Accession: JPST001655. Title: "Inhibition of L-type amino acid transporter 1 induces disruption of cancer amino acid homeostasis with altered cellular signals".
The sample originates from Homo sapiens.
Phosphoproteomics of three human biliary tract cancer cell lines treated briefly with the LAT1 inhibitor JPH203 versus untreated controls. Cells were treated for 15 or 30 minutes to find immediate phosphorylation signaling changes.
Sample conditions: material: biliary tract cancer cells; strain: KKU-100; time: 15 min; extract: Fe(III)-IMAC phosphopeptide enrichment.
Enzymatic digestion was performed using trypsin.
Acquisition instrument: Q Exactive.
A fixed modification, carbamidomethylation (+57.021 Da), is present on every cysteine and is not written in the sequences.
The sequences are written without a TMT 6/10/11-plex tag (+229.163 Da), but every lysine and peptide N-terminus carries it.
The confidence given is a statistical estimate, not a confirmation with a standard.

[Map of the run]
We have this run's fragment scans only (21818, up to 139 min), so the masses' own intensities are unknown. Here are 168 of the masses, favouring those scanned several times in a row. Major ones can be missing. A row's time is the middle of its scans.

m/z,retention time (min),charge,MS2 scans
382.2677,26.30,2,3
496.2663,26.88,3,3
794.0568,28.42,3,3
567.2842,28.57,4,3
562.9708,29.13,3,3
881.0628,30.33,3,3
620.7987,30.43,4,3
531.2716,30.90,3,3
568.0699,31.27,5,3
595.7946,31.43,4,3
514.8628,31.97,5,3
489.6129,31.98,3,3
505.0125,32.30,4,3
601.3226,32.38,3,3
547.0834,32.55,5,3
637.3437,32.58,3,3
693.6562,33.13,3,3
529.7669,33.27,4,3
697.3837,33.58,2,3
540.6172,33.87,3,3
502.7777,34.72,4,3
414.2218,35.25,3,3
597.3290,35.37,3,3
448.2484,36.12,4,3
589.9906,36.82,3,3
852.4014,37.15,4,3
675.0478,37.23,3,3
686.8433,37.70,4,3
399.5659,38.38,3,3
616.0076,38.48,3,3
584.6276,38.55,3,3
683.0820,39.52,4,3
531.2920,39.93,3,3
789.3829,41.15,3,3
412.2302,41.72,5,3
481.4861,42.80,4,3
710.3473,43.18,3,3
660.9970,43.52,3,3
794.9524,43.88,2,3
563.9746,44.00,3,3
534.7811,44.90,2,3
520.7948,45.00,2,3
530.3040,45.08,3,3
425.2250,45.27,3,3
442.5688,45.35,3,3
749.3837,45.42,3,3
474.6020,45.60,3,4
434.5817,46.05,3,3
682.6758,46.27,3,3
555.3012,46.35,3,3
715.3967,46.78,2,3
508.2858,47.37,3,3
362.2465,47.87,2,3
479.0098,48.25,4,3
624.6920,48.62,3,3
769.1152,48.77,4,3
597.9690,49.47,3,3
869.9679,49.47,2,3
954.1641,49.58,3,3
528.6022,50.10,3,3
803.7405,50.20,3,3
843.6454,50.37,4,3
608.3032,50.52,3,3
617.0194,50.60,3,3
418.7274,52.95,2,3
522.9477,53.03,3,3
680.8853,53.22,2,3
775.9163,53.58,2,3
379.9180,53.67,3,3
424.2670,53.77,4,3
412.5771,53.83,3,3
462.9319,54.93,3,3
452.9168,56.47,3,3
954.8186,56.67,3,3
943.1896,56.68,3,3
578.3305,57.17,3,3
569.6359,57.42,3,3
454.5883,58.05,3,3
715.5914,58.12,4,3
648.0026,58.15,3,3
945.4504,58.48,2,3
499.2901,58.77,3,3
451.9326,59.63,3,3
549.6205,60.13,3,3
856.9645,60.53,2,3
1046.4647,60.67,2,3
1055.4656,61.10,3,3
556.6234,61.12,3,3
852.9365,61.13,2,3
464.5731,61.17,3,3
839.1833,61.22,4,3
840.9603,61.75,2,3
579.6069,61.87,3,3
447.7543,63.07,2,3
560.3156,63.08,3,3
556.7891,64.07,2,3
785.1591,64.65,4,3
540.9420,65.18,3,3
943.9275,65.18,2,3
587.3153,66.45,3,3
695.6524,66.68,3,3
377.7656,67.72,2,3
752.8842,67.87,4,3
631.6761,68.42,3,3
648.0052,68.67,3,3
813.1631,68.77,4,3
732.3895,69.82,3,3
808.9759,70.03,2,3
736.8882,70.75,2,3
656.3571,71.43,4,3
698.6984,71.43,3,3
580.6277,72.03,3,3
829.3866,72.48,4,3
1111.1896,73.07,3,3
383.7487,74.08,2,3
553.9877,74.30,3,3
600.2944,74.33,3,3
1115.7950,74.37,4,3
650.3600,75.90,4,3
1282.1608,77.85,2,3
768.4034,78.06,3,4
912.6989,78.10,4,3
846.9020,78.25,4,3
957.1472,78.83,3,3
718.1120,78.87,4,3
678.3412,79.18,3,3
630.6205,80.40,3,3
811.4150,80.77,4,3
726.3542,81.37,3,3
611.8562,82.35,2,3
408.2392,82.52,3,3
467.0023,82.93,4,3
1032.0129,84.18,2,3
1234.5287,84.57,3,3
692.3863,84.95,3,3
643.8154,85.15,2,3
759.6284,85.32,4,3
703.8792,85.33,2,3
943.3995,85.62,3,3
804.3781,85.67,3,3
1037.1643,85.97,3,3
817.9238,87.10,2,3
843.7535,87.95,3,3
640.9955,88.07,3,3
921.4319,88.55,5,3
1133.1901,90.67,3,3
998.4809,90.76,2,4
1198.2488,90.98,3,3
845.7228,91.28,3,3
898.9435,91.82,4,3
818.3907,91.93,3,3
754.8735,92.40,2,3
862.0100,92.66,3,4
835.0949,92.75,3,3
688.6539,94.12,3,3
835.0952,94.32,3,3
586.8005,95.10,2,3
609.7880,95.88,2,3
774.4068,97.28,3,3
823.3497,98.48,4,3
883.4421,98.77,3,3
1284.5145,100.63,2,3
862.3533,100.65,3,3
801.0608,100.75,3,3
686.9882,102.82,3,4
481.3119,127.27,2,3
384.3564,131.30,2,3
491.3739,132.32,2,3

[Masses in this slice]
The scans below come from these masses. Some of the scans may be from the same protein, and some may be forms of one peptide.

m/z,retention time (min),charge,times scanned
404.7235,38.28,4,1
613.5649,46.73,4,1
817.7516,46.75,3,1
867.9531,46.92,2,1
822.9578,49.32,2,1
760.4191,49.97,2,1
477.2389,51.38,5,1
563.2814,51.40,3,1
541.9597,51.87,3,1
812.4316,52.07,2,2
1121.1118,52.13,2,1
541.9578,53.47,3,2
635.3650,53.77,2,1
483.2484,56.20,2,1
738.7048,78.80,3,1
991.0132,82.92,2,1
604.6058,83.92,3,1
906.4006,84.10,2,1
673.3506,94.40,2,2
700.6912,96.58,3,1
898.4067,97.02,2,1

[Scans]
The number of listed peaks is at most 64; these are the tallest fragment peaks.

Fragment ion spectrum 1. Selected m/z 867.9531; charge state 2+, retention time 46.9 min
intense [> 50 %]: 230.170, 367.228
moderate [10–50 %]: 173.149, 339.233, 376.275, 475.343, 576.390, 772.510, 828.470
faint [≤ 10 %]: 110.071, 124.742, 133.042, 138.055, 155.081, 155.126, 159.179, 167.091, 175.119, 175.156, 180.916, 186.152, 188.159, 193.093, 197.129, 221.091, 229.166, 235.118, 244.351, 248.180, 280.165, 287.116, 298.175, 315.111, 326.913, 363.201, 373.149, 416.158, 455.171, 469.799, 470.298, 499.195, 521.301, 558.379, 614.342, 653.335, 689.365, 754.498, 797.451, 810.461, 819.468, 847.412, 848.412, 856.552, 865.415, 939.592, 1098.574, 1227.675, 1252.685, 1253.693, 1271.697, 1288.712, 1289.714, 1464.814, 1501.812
Match: HPGCTT(+79.97)PVTVK
Probability correct: 0.80
Also possible: HPGCT(+79.97)TPVTVK (confidence 0.15)
Identified fragments (best match):
immonium H: 110.071
immonium C(cam): 133.042
cleaved tag: 230.170
internal PVT-H2O: 280.165
internal PVT: 298.175
internal PGC: 315.111
a1: 339.233
b1: 367.228
y1: 376.275
internal PGCT: 416.158
y2: 475.343
b3: 521.301
y3-H2O: 558.379
y3: 576.390
y5-H2O: 754.498
y5: 772.510
b6-H3PO4: 865.415

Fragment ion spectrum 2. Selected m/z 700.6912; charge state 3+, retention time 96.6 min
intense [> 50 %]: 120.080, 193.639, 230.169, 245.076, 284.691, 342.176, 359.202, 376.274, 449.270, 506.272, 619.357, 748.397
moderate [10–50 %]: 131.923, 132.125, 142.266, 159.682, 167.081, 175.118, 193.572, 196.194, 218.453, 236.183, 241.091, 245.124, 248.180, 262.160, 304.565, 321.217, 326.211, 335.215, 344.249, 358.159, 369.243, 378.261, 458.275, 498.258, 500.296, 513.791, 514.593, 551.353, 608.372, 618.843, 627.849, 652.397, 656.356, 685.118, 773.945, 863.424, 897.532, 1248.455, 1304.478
Match: RLS(+79.97)TIDELDELFPSR
Probability correct: 0.90
Also possible: RLST(+79.97)IDELDELFPSR (confidence 0.05)
Identified fragments (best match):
immonium F: 120.080
y1: 175.118
b1^2+: 193.639
cleaved tag: 230.169
internal DE: 245.076
y2-NH3: 245.124
b3-H3PO4^2+: 284.691
b4-H3PO4^2+: 335.215
y3-NH3: 342.176
internal IDE: 358.159
y3: 359.202
b6-H3PO4^2+: 449.270
b6^2+: 498.258
y4: 506.272
b7-H3PO4^2+: 513.791
y5: 619.357
b9-H3PO4^2+: 627.849
y6: 748.397
y7: 863.424
b6-H3PO4: 897.532

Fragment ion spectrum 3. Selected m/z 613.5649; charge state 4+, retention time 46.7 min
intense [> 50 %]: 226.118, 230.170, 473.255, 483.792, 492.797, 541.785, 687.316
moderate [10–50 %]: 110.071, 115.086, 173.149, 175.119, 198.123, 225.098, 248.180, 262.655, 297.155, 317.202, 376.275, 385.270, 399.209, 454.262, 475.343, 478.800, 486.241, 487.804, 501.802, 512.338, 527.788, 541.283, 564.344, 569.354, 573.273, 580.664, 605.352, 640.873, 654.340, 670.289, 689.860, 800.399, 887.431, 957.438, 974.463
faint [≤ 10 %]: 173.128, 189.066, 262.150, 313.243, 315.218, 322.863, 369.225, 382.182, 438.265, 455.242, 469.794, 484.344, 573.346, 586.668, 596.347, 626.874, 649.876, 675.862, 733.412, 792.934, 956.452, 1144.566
Match: SSS(+79.97)PGKPQAVSSLNSSHSR
Probability correct: 0.70
Also possible: SS(+79.97)SPGKPQAVSSLNSSHSR (confidence 0.25)
Identified fragments (best match):
immonium H: 110.071
y1: 175.119
internal PQ-CO: 198.123
internal SH: 225.098
internal PQ: 226.118
cleaved tag: 230.170
y2: 262.150
internal PQA: 297.155
b1: 317.202
y3-NH3: 382.182
y3: 399.209
b3-H3PO4: 473.255
y4: 486.241
b6-H3PO4^2+: 492.797
internal PGK: 512.338
b6^2+: 541.785
y5: 573.273
b8-H3PO4^2+: 605.352
b9-H3PO4^2+: 640.873
b8^2+: 654.340
y6-NH3: 670.289
y6: 687.316
b9^2+: 689.860
y7: 800.399
y8: 887.431
y9-H2O: 956.452
y9-NH3: 957.438
y9: 974.463
y11: 1144.566

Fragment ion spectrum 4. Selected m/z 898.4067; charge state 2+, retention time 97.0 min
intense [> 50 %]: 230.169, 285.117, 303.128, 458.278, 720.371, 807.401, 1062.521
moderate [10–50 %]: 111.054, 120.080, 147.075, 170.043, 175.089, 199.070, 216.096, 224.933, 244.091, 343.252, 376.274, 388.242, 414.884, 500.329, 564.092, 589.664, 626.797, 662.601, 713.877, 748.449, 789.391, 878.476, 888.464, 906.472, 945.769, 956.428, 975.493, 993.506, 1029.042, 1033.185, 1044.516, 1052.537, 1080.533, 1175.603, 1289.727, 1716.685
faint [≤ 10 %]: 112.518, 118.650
Match: IDFDSVSSIMASS(+79.97)Q
Probability correct: 0.90
Also possible: IDFDSVSSIMAS(+79.97)SQ (confidence 0.05)
Identified fragments (best match):
immonium F: 120.080
y1: 147.075
y2-H3PO4: 216.096
cleaved tag: 230.169
y3-H3PO4: 303.128
b1: 343.252
b2: 458.278
b4: 720.371
b5-H2O: 789.391
b5: 807.401
a6: 878.476
b6-H2O: 888.464
b6: 906.472
b7-H2O: 975.493
b7: 993.506
a8: 1052.537
b8-H2O: 1062.521
b8: 1080.533
b9-H2O: 1175.603

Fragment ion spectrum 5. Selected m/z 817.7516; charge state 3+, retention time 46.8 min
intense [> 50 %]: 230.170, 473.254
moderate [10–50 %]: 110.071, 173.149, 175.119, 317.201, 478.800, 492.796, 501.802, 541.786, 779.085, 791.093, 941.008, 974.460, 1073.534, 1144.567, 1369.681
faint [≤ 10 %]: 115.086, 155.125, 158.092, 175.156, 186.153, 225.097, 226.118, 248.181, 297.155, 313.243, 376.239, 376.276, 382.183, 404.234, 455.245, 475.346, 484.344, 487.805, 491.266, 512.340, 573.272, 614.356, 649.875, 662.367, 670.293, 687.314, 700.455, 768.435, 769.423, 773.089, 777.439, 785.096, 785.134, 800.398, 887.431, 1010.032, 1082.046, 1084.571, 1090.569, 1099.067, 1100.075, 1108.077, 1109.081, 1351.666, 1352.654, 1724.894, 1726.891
Match: SSS(+79.97)PGKPQAVSSLNSSHSR
Probability correct: 0.99
Also possible: none found
Identified fragments:
immonium H: 110.071
y1-NH3: 158.092
y1: 175.119
internal SH: 225.097
internal PQ: 226.118
cleaved tag: 230.170
internal PQA: 297.155
b1: 317.201
a2: 376.239
y3-NH3: 382.183
b2: 404.234
b3-H3PO4: 473.254
b6-H3PO4^2+: 492.796
internal PGK: 512.340
b6^2+: 541.786
y5: 573.272
y6-NH3: 670.293
y6: 687.314
b12-H3PO4^2+: 777.439
precursor-H3PO4^3+: 785.096
y7: 800.398
y8: 887.431
y16^2+: 941.008
y9: 974.460
y10: 1073.534
y11: 1144.567
y13-H2O: 1351.666
y13-NH3: 1352.654
y13: 1369.681

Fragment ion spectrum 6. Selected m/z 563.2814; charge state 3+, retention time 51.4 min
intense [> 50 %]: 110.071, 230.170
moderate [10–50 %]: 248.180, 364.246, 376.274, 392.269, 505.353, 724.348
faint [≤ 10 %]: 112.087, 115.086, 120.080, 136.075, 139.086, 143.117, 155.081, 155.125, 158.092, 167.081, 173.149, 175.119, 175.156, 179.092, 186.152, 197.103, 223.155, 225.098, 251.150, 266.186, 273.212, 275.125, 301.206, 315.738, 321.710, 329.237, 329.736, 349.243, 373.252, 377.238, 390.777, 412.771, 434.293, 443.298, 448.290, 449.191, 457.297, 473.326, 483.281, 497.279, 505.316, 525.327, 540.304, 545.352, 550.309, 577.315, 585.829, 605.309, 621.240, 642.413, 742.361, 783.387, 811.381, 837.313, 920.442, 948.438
Match: AVGMPS(+79.97)PVS(+79.97)PK
Probability correct: 0.90
Also possible: none found
Identified fragments:
cleaved tag: 230.170
a1: 273.212
b1: 301.206
y1: 376.274
b3: 457.297
y2: 473.326

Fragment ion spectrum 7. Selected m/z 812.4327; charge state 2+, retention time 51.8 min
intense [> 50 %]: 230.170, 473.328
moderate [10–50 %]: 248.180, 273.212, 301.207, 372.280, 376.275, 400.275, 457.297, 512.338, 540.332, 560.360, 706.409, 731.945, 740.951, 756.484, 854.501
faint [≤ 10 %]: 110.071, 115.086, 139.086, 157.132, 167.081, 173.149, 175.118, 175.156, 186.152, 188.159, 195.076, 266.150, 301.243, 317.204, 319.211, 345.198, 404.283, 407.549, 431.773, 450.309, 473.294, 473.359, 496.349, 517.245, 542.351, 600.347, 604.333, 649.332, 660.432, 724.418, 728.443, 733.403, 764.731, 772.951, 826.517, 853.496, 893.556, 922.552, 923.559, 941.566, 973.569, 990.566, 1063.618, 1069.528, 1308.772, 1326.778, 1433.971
Against scan 6, the neutral mass is about 63.97 Da lighter. The peaks in common include scan 6's b1, b3, y1 and y2.
Match: AVGM(+15.99)PS(+79.97)PVSPK
Probability correct: 0.99
Also possible: none found
Identified fragments:
cleaved tag: 230.170
a1: 273.212
b1: 301.207
a2: 372.280
y1: 376.275
b2: 400.275
b3: 457.297
y2: 473.328
b4-CH4SO: 540.332
y3-H2O: 542.351
y3: 560.360
b4: 604.333
y5: 756.484
y7-H3PO4: 922.552

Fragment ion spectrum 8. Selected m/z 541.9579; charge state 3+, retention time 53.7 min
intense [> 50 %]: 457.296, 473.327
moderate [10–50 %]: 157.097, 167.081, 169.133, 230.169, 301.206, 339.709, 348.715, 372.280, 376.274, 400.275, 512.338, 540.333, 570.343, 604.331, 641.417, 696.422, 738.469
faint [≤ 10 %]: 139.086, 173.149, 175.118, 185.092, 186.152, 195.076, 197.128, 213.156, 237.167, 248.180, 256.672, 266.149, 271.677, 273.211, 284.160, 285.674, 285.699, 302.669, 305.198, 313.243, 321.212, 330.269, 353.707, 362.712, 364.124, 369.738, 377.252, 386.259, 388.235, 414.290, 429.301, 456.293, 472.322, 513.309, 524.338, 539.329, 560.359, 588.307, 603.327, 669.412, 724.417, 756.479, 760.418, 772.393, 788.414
Same neutral mass as scan 7, at another charge, but 2 min later. A modification may sit on another residue here, which would move the fragments between the two sites. Shared peaks include scan 7's b1, b2, b3, b4, y1 and y2.
Match: AVGM(+15.99)PSPVS(+79.97)PK
Probability correct: 0.99
Also possible: none found
Identified fragments:
internal VG: 157.097
internal PS-H2O: 167.081
internal PV-CO: 169.133
internal PS: 185.092
internal PV: 197.128
cleaved tag: 230.169
y2^2+: 237.167
internal SPV-H2O: 266.149
y3-H3PO4^2+: 271.677
a1: 273.211
internal SPV: 284.160
b1: 301.206
y4-H3PO4^2+: 321.212
internal PVS(+79.97): 364.124
y5-H3PO4^2+: 369.738
a2: 372.280
y1: 376.274
b2: 400.275
a3: 429.301
b3: 457.296
y2: 473.327
b4-CH4SO: 540.333
b4: 604.331
y4-H3PO4: 641.417
b6-CH4SO: 724.417
y5-H3PO4: 738.469
a6: 760.418
b6: 788.414

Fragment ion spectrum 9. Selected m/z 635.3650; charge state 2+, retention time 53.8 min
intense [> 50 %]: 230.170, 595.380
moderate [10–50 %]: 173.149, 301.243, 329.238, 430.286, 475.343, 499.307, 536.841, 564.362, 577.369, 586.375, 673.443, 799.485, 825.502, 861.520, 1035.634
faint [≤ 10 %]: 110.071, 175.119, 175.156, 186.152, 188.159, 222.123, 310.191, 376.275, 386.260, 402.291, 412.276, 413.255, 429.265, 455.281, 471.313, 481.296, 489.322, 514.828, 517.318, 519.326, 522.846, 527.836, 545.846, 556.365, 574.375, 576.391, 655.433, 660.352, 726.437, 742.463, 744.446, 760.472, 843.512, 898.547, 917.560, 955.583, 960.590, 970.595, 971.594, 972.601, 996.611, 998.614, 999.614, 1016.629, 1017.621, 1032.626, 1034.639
Match: VTS(+79.97)PTKV
Probability correct: 0.98
Also possible: none found
Identified fragments:
cleaved tag: 230.170
a1: 301.243
b1: 329.238
a2: 402.291
b2-H2O: 412.276
b2: 430.286
y2: 475.343
b3-H3PO4: 499.307
b6-H3PO4^2+: 527.836
internal PTK: 556.365
y3: 576.391
precursor-H3PO4^2+: 586.375
y4-H2O: 655.433
y4: 673.443
y5-H3PO4: 742.463
y6-H3PO4: 843.512

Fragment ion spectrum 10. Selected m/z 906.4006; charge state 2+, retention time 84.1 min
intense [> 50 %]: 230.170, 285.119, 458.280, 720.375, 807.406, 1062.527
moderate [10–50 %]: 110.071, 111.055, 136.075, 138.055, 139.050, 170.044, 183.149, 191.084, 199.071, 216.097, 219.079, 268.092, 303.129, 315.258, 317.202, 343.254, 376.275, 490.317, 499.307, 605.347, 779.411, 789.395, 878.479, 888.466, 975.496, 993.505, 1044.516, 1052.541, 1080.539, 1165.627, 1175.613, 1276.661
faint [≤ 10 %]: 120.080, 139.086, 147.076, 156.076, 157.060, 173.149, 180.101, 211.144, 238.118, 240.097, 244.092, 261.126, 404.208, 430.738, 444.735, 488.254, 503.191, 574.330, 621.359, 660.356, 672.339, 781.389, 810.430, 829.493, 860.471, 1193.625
Compared with scan 4, this peptide measures about 15.99 Da heavier. The peaks in common include scan 4's b1, b2, b4, b5, b7, b8 and y1.
Match: IDFDSVSSIM(+15.99)ASS(+79.97)Q
Probability correct: 0.90
Also possible: IDFDSVSSIM(+15.99)AS(+79.97)SQ (confidence 0.10)
Identified fragments (best match):
immonium F: 120.080
y1: 147.076
internal M(+15.99)A-CO: 191.084
y2-H3PO4: 216.097
internal M(+15.99)A: 219.079
cleaved tag: 230.170
internal IM(+15.99): 261.126
y3-H3PO4: 303.129
a1: 315.258
b1: 343.254
b2: 458.280
b3: 605.347
b4: 720.375
a5: 779.411
b5-H2O: 789.395
b5: 807.406
b6-H2O: 888.466
b7-H2O: 975.496
b7: 993.505
a8: 1052.541
b8-H2O: 1062.527
b8: 1080.539
a9: 1165.627
b9-H2O: 1175.613
b9: 1193.625
b10-CH4SO: 1276.661

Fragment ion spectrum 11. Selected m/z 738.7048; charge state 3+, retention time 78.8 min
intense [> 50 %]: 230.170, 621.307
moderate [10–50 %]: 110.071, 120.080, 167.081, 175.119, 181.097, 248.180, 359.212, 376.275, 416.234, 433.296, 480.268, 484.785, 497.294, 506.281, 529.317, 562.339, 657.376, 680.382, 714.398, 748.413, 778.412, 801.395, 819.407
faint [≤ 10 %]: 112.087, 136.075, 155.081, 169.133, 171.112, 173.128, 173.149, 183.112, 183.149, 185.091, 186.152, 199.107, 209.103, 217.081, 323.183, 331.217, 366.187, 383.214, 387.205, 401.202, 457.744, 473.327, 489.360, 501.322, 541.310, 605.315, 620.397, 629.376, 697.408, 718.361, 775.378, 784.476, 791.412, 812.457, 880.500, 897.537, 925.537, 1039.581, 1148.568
Match: EFDPTITDASLSLPS(+79.97)RR
Probability correct: 0.90
Also possible: EFDPTITDASLS(+79.97)LPSRR (confidence 0.05)
Identified fragments (best match):
immonium R-NH3: 112.087
immonium F: 120.080
y1: 175.119
cleaved tag: 230.170
y2: 331.217
b1: 359.212
internal ITDA: 401.202
y9-H3PO4^2+: 484.785
y4-H3PO4: 497.294
b2: 506.281
b3: 621.307
y6-H3PO4: 697.408
b4: 718.361
y14-H3PO4^2+: 748.413
a5: 791.412
b5-H2O: 801.395
b5: 819.407
b8: 1148.568

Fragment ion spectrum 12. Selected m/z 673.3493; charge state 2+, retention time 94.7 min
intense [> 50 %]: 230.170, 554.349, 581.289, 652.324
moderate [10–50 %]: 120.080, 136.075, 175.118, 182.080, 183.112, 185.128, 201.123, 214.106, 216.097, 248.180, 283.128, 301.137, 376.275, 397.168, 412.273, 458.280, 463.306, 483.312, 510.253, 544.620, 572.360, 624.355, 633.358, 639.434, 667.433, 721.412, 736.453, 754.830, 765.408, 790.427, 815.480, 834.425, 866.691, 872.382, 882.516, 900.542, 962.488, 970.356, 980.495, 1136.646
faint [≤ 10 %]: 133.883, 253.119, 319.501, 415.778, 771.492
Match: S(+79.97)LAALSQIAY
Probability correct: 0.99
Also possible: none found
Identified fragments:
immonium Y: 136.075
y1: 182.080
internal LS-H2O: 183.112
internal LA: 185.128
internal LS: 201.123
internal SQ: 216.097
cleaved tag: 230.170
y2: 253.119
b1: 397.168
b2-H3PO4: 412.273
b3-H3PO4: 483.312
b2: 510.253
b4-H3PO4: 554.349
b3: 581.289
precursor-H3PO4^2+: 624.355
b4: 652.324
b5-H3PO4: 667.433
b5: 765.408
b6-H2O: 834.425
b7-H3PO4: 882.516
b7-H2O: 962.488
b7: 980.495

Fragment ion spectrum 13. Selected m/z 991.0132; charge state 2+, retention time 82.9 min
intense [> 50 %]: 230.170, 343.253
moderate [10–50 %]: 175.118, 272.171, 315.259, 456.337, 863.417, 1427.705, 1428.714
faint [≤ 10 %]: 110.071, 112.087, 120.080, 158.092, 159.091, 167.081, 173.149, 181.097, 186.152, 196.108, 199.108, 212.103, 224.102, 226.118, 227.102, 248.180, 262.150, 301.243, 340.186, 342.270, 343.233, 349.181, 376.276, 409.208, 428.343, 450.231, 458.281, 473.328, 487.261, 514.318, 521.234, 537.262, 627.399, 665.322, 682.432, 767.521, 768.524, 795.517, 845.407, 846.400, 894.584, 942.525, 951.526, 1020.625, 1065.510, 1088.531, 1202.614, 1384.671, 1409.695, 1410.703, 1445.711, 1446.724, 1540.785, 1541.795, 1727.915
Match: IIPELVGS(+79.97)PTQSTSSR
Probability correct: 0.99
Also possible: none found
Identified fragments:
immonium R-NH3: 112.087
y1-NH3: 158.092
y1: 175.118
internal PT-H2O: 181.097
internal PT: 199.108
internal PE: 227.102
cleaved tag: 230.170
y2: 262.150
a1: 315.259
internal IPE: 340.186
b1: 343.253
y3: 349.181
a2: 428.343
y4: 450.231
b2: 456.337
y5: 537.262
y6: 665.322
b4: 682.432
a5: 767.521
a5 M+1: 768.524
b5: 795.517
y8-H2O: 845.407
y8-NH3: 846.400
y8: 863.417
b6: 894.584
b8-H3PO4: 1020.625
y11-H3PO4: 1088.531
y14-H3PO4: 1427.705
y14-H3PO4 M+1: 1428.714
y15-H3PO4: 1540.785
y15-H3PO4 M+1: 1541.795

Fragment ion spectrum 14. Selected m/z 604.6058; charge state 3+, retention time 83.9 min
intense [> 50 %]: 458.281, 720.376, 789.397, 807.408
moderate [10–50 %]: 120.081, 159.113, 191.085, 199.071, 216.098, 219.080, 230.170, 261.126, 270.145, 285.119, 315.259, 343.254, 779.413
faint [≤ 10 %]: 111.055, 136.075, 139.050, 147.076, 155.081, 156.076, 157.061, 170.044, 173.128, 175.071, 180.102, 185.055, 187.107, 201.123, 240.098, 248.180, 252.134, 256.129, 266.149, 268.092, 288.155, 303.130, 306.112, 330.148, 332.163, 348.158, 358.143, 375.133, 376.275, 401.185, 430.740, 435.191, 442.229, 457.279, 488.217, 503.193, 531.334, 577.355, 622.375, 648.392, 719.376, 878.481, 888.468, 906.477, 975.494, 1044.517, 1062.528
The same neutral mass as scan 10, in a different charge state and at about the same time. Shared peaks include scan 10's b1, b2, b4, b5 and y1.
Match: IDFDSVSSIM(+15.99)ASS(+79.97)Q
Probability correct: 0.65
Also possible: IDFDSVSSIM(+15.99)AS(+79.97)SQ (confidence 0.15); IDFDSVS(+79.97)SIM(+15.99)ASSQ (confidence 0.10); IDFDSVSS(+79.97)IM(+15.99)ASSQ (confidence 0.10)
Identified fragments (best match):
immonium F: 120.081
y1: 147.076
internal SS-H2O: 157.061
internal SV-CO: 159.113
internal SI-CO: 173.128
internal SS: 175.071
internal SV: 187.107
internal M(+15.99)A-CO: 191.085
internal SI: 201.123
y2-H3PO4: 216.098
internal M(+15.99)A: 219.080
cleaved tag: 230.170
internal IM(+15.99): 261.126
internal SSI-H2O: 270.145
internal SSI: 288.155
y3-H3PO4: 303.130
internal M(+15.99)AS: 306.112
a1: 315.259
internal SIM(+15.99)-H2O: 330.148
internal IM(+15.99)A: 332.163
b1: 343.254
internal SIM(+15.99): 348.158
internal SSIM(+15.99): 435.191
b2: 458.281
a3: 577.355
b4: 720.376
a5: 779.413
b5-H2O: 789.397
b5: 807.408
a6: 878.481
b6-H2O: 888.468
b6: 906.477
b7-H2O: 975.494
b8-H2O: 1062.528

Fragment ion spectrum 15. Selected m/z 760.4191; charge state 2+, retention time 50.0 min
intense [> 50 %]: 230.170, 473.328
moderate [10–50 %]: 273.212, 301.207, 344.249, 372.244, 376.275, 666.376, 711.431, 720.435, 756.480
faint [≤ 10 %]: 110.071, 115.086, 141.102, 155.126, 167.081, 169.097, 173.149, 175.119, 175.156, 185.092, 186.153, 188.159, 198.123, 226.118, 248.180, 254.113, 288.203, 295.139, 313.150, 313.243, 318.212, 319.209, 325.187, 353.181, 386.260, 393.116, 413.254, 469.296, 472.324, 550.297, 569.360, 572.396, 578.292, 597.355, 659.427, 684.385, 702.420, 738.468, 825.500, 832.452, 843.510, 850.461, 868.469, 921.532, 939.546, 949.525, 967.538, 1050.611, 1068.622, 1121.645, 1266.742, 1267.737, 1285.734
Match: AAPQS(+79.97)PSVPK
Probability correct: 0.99
Also possible: none found
Identified fragments:
internal AP-CO: 141.102
internal PS-H2O: 167.081
internal AP: 169.097
internal PS: 185.092
internal PQ-CO: 198.123
internal PQ: 226.118
cleaved tag: 230.170
a1: 273.212
b1: 301.207
a2: 344.249
b2: 372.244
y1: 376.275
internal PQS(+79.97): 393.116
y6-H3PO4^2+: 413.254
b3: 469.296
y2: 473.328
a4: 569.360
y3: 572.396
b4: 597.355
y4: 659.427
b5-H3PO4: 666.376
precursor-H3PO4^2+: 711.431
y5-H2O: 738.468
y5: 756.480
y6-H3PO4: 825.500
b7-H3PO4: 850.461
b8-H3PO4: 949.525
y8-H3PO4: 1050.611
y9-H3PO4: 1121.645

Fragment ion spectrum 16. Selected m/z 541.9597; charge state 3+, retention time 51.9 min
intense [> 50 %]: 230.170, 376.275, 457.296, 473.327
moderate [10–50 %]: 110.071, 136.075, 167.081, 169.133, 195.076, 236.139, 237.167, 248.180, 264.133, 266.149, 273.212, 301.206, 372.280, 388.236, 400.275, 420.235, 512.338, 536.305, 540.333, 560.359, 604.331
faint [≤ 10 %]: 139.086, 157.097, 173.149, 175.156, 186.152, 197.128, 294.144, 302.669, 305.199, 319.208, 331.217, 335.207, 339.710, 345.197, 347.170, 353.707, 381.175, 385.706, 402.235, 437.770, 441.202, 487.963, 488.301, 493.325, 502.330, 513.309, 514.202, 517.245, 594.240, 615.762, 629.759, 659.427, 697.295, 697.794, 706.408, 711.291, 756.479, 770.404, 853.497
The same precursor as scan 8, but 2 min earlier. A modification may sit on another residue here, which would move the fragments between the two sites. Shared peaks include scan 8's b1, b2, b3, b4, y1, y2 and y2^2+.
Match: AVGM(+15.99)PS(+79.97)PVSPK
Probability correct: 0.99
Also possible: none found
Identified fragments:
internal VG: 157.097
internal PV-CO: 169.133
internal PV: 197.128
cleaved tag: 230.170
y2^2+: 237.167
a1: 273.212
b1: 301.206
a2: 372.280
y1: 376.275
b2: 400.275
b3: 457.296
y2: 473.327
b4-CH4SO: 540.333
y3: 560.359
b4: 604.331
y4: 659.427
y5: 756.479
b6-H3PO4: 770.404

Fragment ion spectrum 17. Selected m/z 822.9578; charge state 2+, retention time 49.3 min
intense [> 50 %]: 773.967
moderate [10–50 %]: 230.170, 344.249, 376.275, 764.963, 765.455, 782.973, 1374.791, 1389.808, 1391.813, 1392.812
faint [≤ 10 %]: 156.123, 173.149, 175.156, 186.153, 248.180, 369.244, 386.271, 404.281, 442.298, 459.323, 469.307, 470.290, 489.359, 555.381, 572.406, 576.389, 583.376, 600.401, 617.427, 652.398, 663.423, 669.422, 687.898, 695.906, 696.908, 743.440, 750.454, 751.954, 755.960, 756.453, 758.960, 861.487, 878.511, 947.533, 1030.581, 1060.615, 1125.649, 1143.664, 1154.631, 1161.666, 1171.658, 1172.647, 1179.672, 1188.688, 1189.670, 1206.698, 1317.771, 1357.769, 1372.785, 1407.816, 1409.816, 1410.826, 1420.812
Match: RTIS(+79.97)QSSSLK
Probability correct: 0.99
Also possible: none found
Identified fragments:
cleaved tag: 230.170
y1: 376.275
b1: 386.271
a2: 459.323
b2-H2O: 469.307
b2-NH3: 470.290
y2: 489.359
a3: 572.406
y3: 576.389
b3-NH3: 583.376
b3: 600.401
y4: 663.423
b4-H3PO4: 669.422
y5: 750.454
precursor-H3PO4^2+: 773.967
y6-NH3: 861.487
y6: 878.511
y7-H3PO4: 947.533
y8-H3PO4: 1060.615
y9-H3PO4: 1161.666
b9-H3PO4: 1171.658

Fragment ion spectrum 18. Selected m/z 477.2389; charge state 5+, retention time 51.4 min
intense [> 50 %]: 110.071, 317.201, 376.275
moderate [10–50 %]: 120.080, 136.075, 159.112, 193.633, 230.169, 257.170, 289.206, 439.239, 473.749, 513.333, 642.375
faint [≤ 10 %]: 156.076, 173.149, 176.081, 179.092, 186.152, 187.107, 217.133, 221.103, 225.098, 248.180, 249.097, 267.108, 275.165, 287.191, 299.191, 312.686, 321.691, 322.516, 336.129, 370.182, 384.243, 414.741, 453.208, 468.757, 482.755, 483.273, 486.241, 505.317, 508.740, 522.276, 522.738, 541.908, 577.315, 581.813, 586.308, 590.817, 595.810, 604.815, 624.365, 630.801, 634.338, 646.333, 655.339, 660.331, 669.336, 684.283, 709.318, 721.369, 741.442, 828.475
Match: SPYGSRS(+79.97)PFEHSVEHK
Probability correct: 0.99
Also possible: none found
Identified fragments:
immonium H: 110.071
immonium F: 120.080
immonium Y: 136.075
internal SV-CO: 159.112
internal SV: 187.107
internal HS: 225.098
cleaved tag: 230.169
internal EH-H2O: 249.097
y2^2+: 257.170
internal EH: 267.108
a1: 289.206
y3-H2O^2+: 312.686
b1: 317.201
y3^2+: 321.691
y6^3+: 322.516
y1: 376.275
y5^2+: 414.741
b6^2+: 439.239
internal EHSV: 453.208
b7-H3PO4^2+: 473.749
y6^2+: 483.273
y2: 513.333
b8-H3PO4^2+: 522.276
b7^2+: 522.738
b3: 577.315
b9-H3PO4^2+: 595.810
y3-H2O: 624.365
b4: 634.338
y3: 642.375
b10-H3PO4^2+: 660.331
b10^2+: 709.318
b5: 721.369
y4: 741.442
y5: 828.475

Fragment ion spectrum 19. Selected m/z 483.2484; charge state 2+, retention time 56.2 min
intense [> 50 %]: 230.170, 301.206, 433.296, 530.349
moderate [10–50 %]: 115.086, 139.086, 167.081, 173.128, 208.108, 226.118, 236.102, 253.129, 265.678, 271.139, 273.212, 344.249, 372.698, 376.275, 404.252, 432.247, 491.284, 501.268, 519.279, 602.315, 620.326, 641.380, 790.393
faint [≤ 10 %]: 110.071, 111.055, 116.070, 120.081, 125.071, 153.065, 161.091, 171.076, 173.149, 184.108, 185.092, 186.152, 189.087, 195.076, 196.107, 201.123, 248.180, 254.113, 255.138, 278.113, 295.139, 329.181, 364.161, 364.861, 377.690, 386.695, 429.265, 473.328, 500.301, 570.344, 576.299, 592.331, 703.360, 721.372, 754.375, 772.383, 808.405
Match: not identified

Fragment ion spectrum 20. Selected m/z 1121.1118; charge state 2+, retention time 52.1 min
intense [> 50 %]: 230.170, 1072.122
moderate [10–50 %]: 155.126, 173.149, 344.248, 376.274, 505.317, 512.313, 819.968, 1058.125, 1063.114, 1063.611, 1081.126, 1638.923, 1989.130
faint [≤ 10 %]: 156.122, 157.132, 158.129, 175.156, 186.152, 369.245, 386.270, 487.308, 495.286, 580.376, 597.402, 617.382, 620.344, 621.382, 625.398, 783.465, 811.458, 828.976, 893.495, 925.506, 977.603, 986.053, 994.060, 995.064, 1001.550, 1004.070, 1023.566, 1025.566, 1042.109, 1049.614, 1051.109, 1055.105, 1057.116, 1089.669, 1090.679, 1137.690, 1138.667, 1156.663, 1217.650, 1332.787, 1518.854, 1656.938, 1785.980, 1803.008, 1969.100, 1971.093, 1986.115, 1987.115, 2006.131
Match: RGS(+79.97)IGENQIKDEK
Probability correct: 0.99
Also possible: none found
Identified fragments:
cleaved tag: 230.170
y1: 376.274
b1: 386.270
y2-H2O: 487.308
y2: 505.317
b3-H3PO4: 512.313
y3: 620.344
b4-H3PO4: 625.398
b11-H3PO4^2+: 819.968
b7-H3PO4: 925.506
y4: 977.603
precursor-H3PO4^2+: 1072.122
y5: 1090.679
y7: 1332.787
y9: 1518.854
b11-H3PO4: 1638.923

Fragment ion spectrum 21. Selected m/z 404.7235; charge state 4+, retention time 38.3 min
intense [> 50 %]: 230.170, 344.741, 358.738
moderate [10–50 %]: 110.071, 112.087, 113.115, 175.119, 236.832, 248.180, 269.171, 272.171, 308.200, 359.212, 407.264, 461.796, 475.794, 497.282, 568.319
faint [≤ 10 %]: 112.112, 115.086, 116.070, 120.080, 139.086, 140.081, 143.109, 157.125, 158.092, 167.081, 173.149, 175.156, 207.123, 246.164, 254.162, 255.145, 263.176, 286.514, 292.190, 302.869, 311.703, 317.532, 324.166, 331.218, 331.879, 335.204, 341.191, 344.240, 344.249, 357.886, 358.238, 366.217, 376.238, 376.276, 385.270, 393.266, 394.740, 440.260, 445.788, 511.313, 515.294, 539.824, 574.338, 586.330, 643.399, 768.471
Match: EKPHAGVS(+79.97)PR
Probability correct: 0.99
Also possible: none found
Identified fragments:
immonium H: 110.071
immonium R-NH3: 112.087
y1-NH3: 158.092
y1: 175.119
cleaved tag: 230.170
y2-H2O: 254.162
y2-NH3: 255.145
y2: 272.171
b4^3+: 317.532
a1: 331.218
y3-H3PO4: 341.191
b2^2+: 358.738
b1: 359.212
b3^2+: 407.264
y4-H3PO4: 440.260
b4^2+: 475.794
y5-H3PO4: 497.282
b5^2+: 511.313
b6^2+: 539.824
y6-H3PO4: 568.319

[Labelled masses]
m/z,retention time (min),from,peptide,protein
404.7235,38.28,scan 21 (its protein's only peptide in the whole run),EKPHAGVS(+79.97)PR,RSBN1 (rests on one peptide)
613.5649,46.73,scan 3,SSS(+79.97)PGKPQAVSSLNSSHSR (site uncertain),AFF4
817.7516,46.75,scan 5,SSS(+79.97)PGKPQAVSSLNSSHSR,AFF4
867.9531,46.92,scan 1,HPGCTT(+79.97)PVTVK (site uncertain),KIF20B
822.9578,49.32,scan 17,RTIS(+79.97)QSSSLK,AFF4
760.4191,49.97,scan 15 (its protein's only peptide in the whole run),AAPQS(+79.97)PSVPK,NUP155 (rests on one peptide)
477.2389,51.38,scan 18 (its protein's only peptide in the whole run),SPYGSRS(+79.97)PFEHSVEHK,CHD1 (rests on one peptide)
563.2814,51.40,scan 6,AVGMPS(+79.97)PVS(+79.97)PK,AFF4
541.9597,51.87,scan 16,AVGM(+15.99)PS(+79.97)PVSPK,AFF4
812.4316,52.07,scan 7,AVGM(+15.99)PS(+79.97)PVSPK,AFF4
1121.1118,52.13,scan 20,RGS(+79.97)IGENQIKDEK,a variant or close relative of CALD1
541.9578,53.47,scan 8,AVGM(+15.99)PSPVS(+79.97)PK,AFF4
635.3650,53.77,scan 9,VTS(+79.97)PTKV,CALD1 (or a close relative)
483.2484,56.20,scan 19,not assigned,-
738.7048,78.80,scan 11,EFDPTITDASLSLPS(+79.97)RR (site uncertain),CALD1 (or a close relative)
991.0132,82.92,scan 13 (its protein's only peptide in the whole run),IIPELVGS(+79.97)PTQSTSSR,BRWD1 (rests on one peptide)
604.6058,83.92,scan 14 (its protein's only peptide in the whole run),IDFDSVSSIM(+15.99)ASS(+79.97)Q (site uncertain),EIF3K (rests on one peptide)
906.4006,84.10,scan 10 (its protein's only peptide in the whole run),IDFDSVSSIM(+15.99)ASS(+79.97)Q (site uncertain),EIF3K (rests on one peptide)
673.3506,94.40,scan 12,S(+79.97)LAALSQIAY,CALD1
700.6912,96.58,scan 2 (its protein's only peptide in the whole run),RLS(+79.97)TIDELDELFPSR (site uncertain),SLITRK4 (rests on one peptide)
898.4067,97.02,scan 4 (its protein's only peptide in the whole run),IDFDSVSSIMASS(+79.97)Q (site uncertain),EIF3K (rests on one peptide)

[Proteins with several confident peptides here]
- Scans 3, 5, 6, 7, 8, 16 and 17: 3 peptides of AF4/FMR2 family member 4 (AFF4, Q9UHB7). These scans cover residues 178-196, 833-842 and 1050-1060 of its 1163 residues.
- Scans 9, 11, 12 and 20: 4 peptides of Isoform 3 of Caldesmon (CALD1, Q05682-3) or of its close relatives.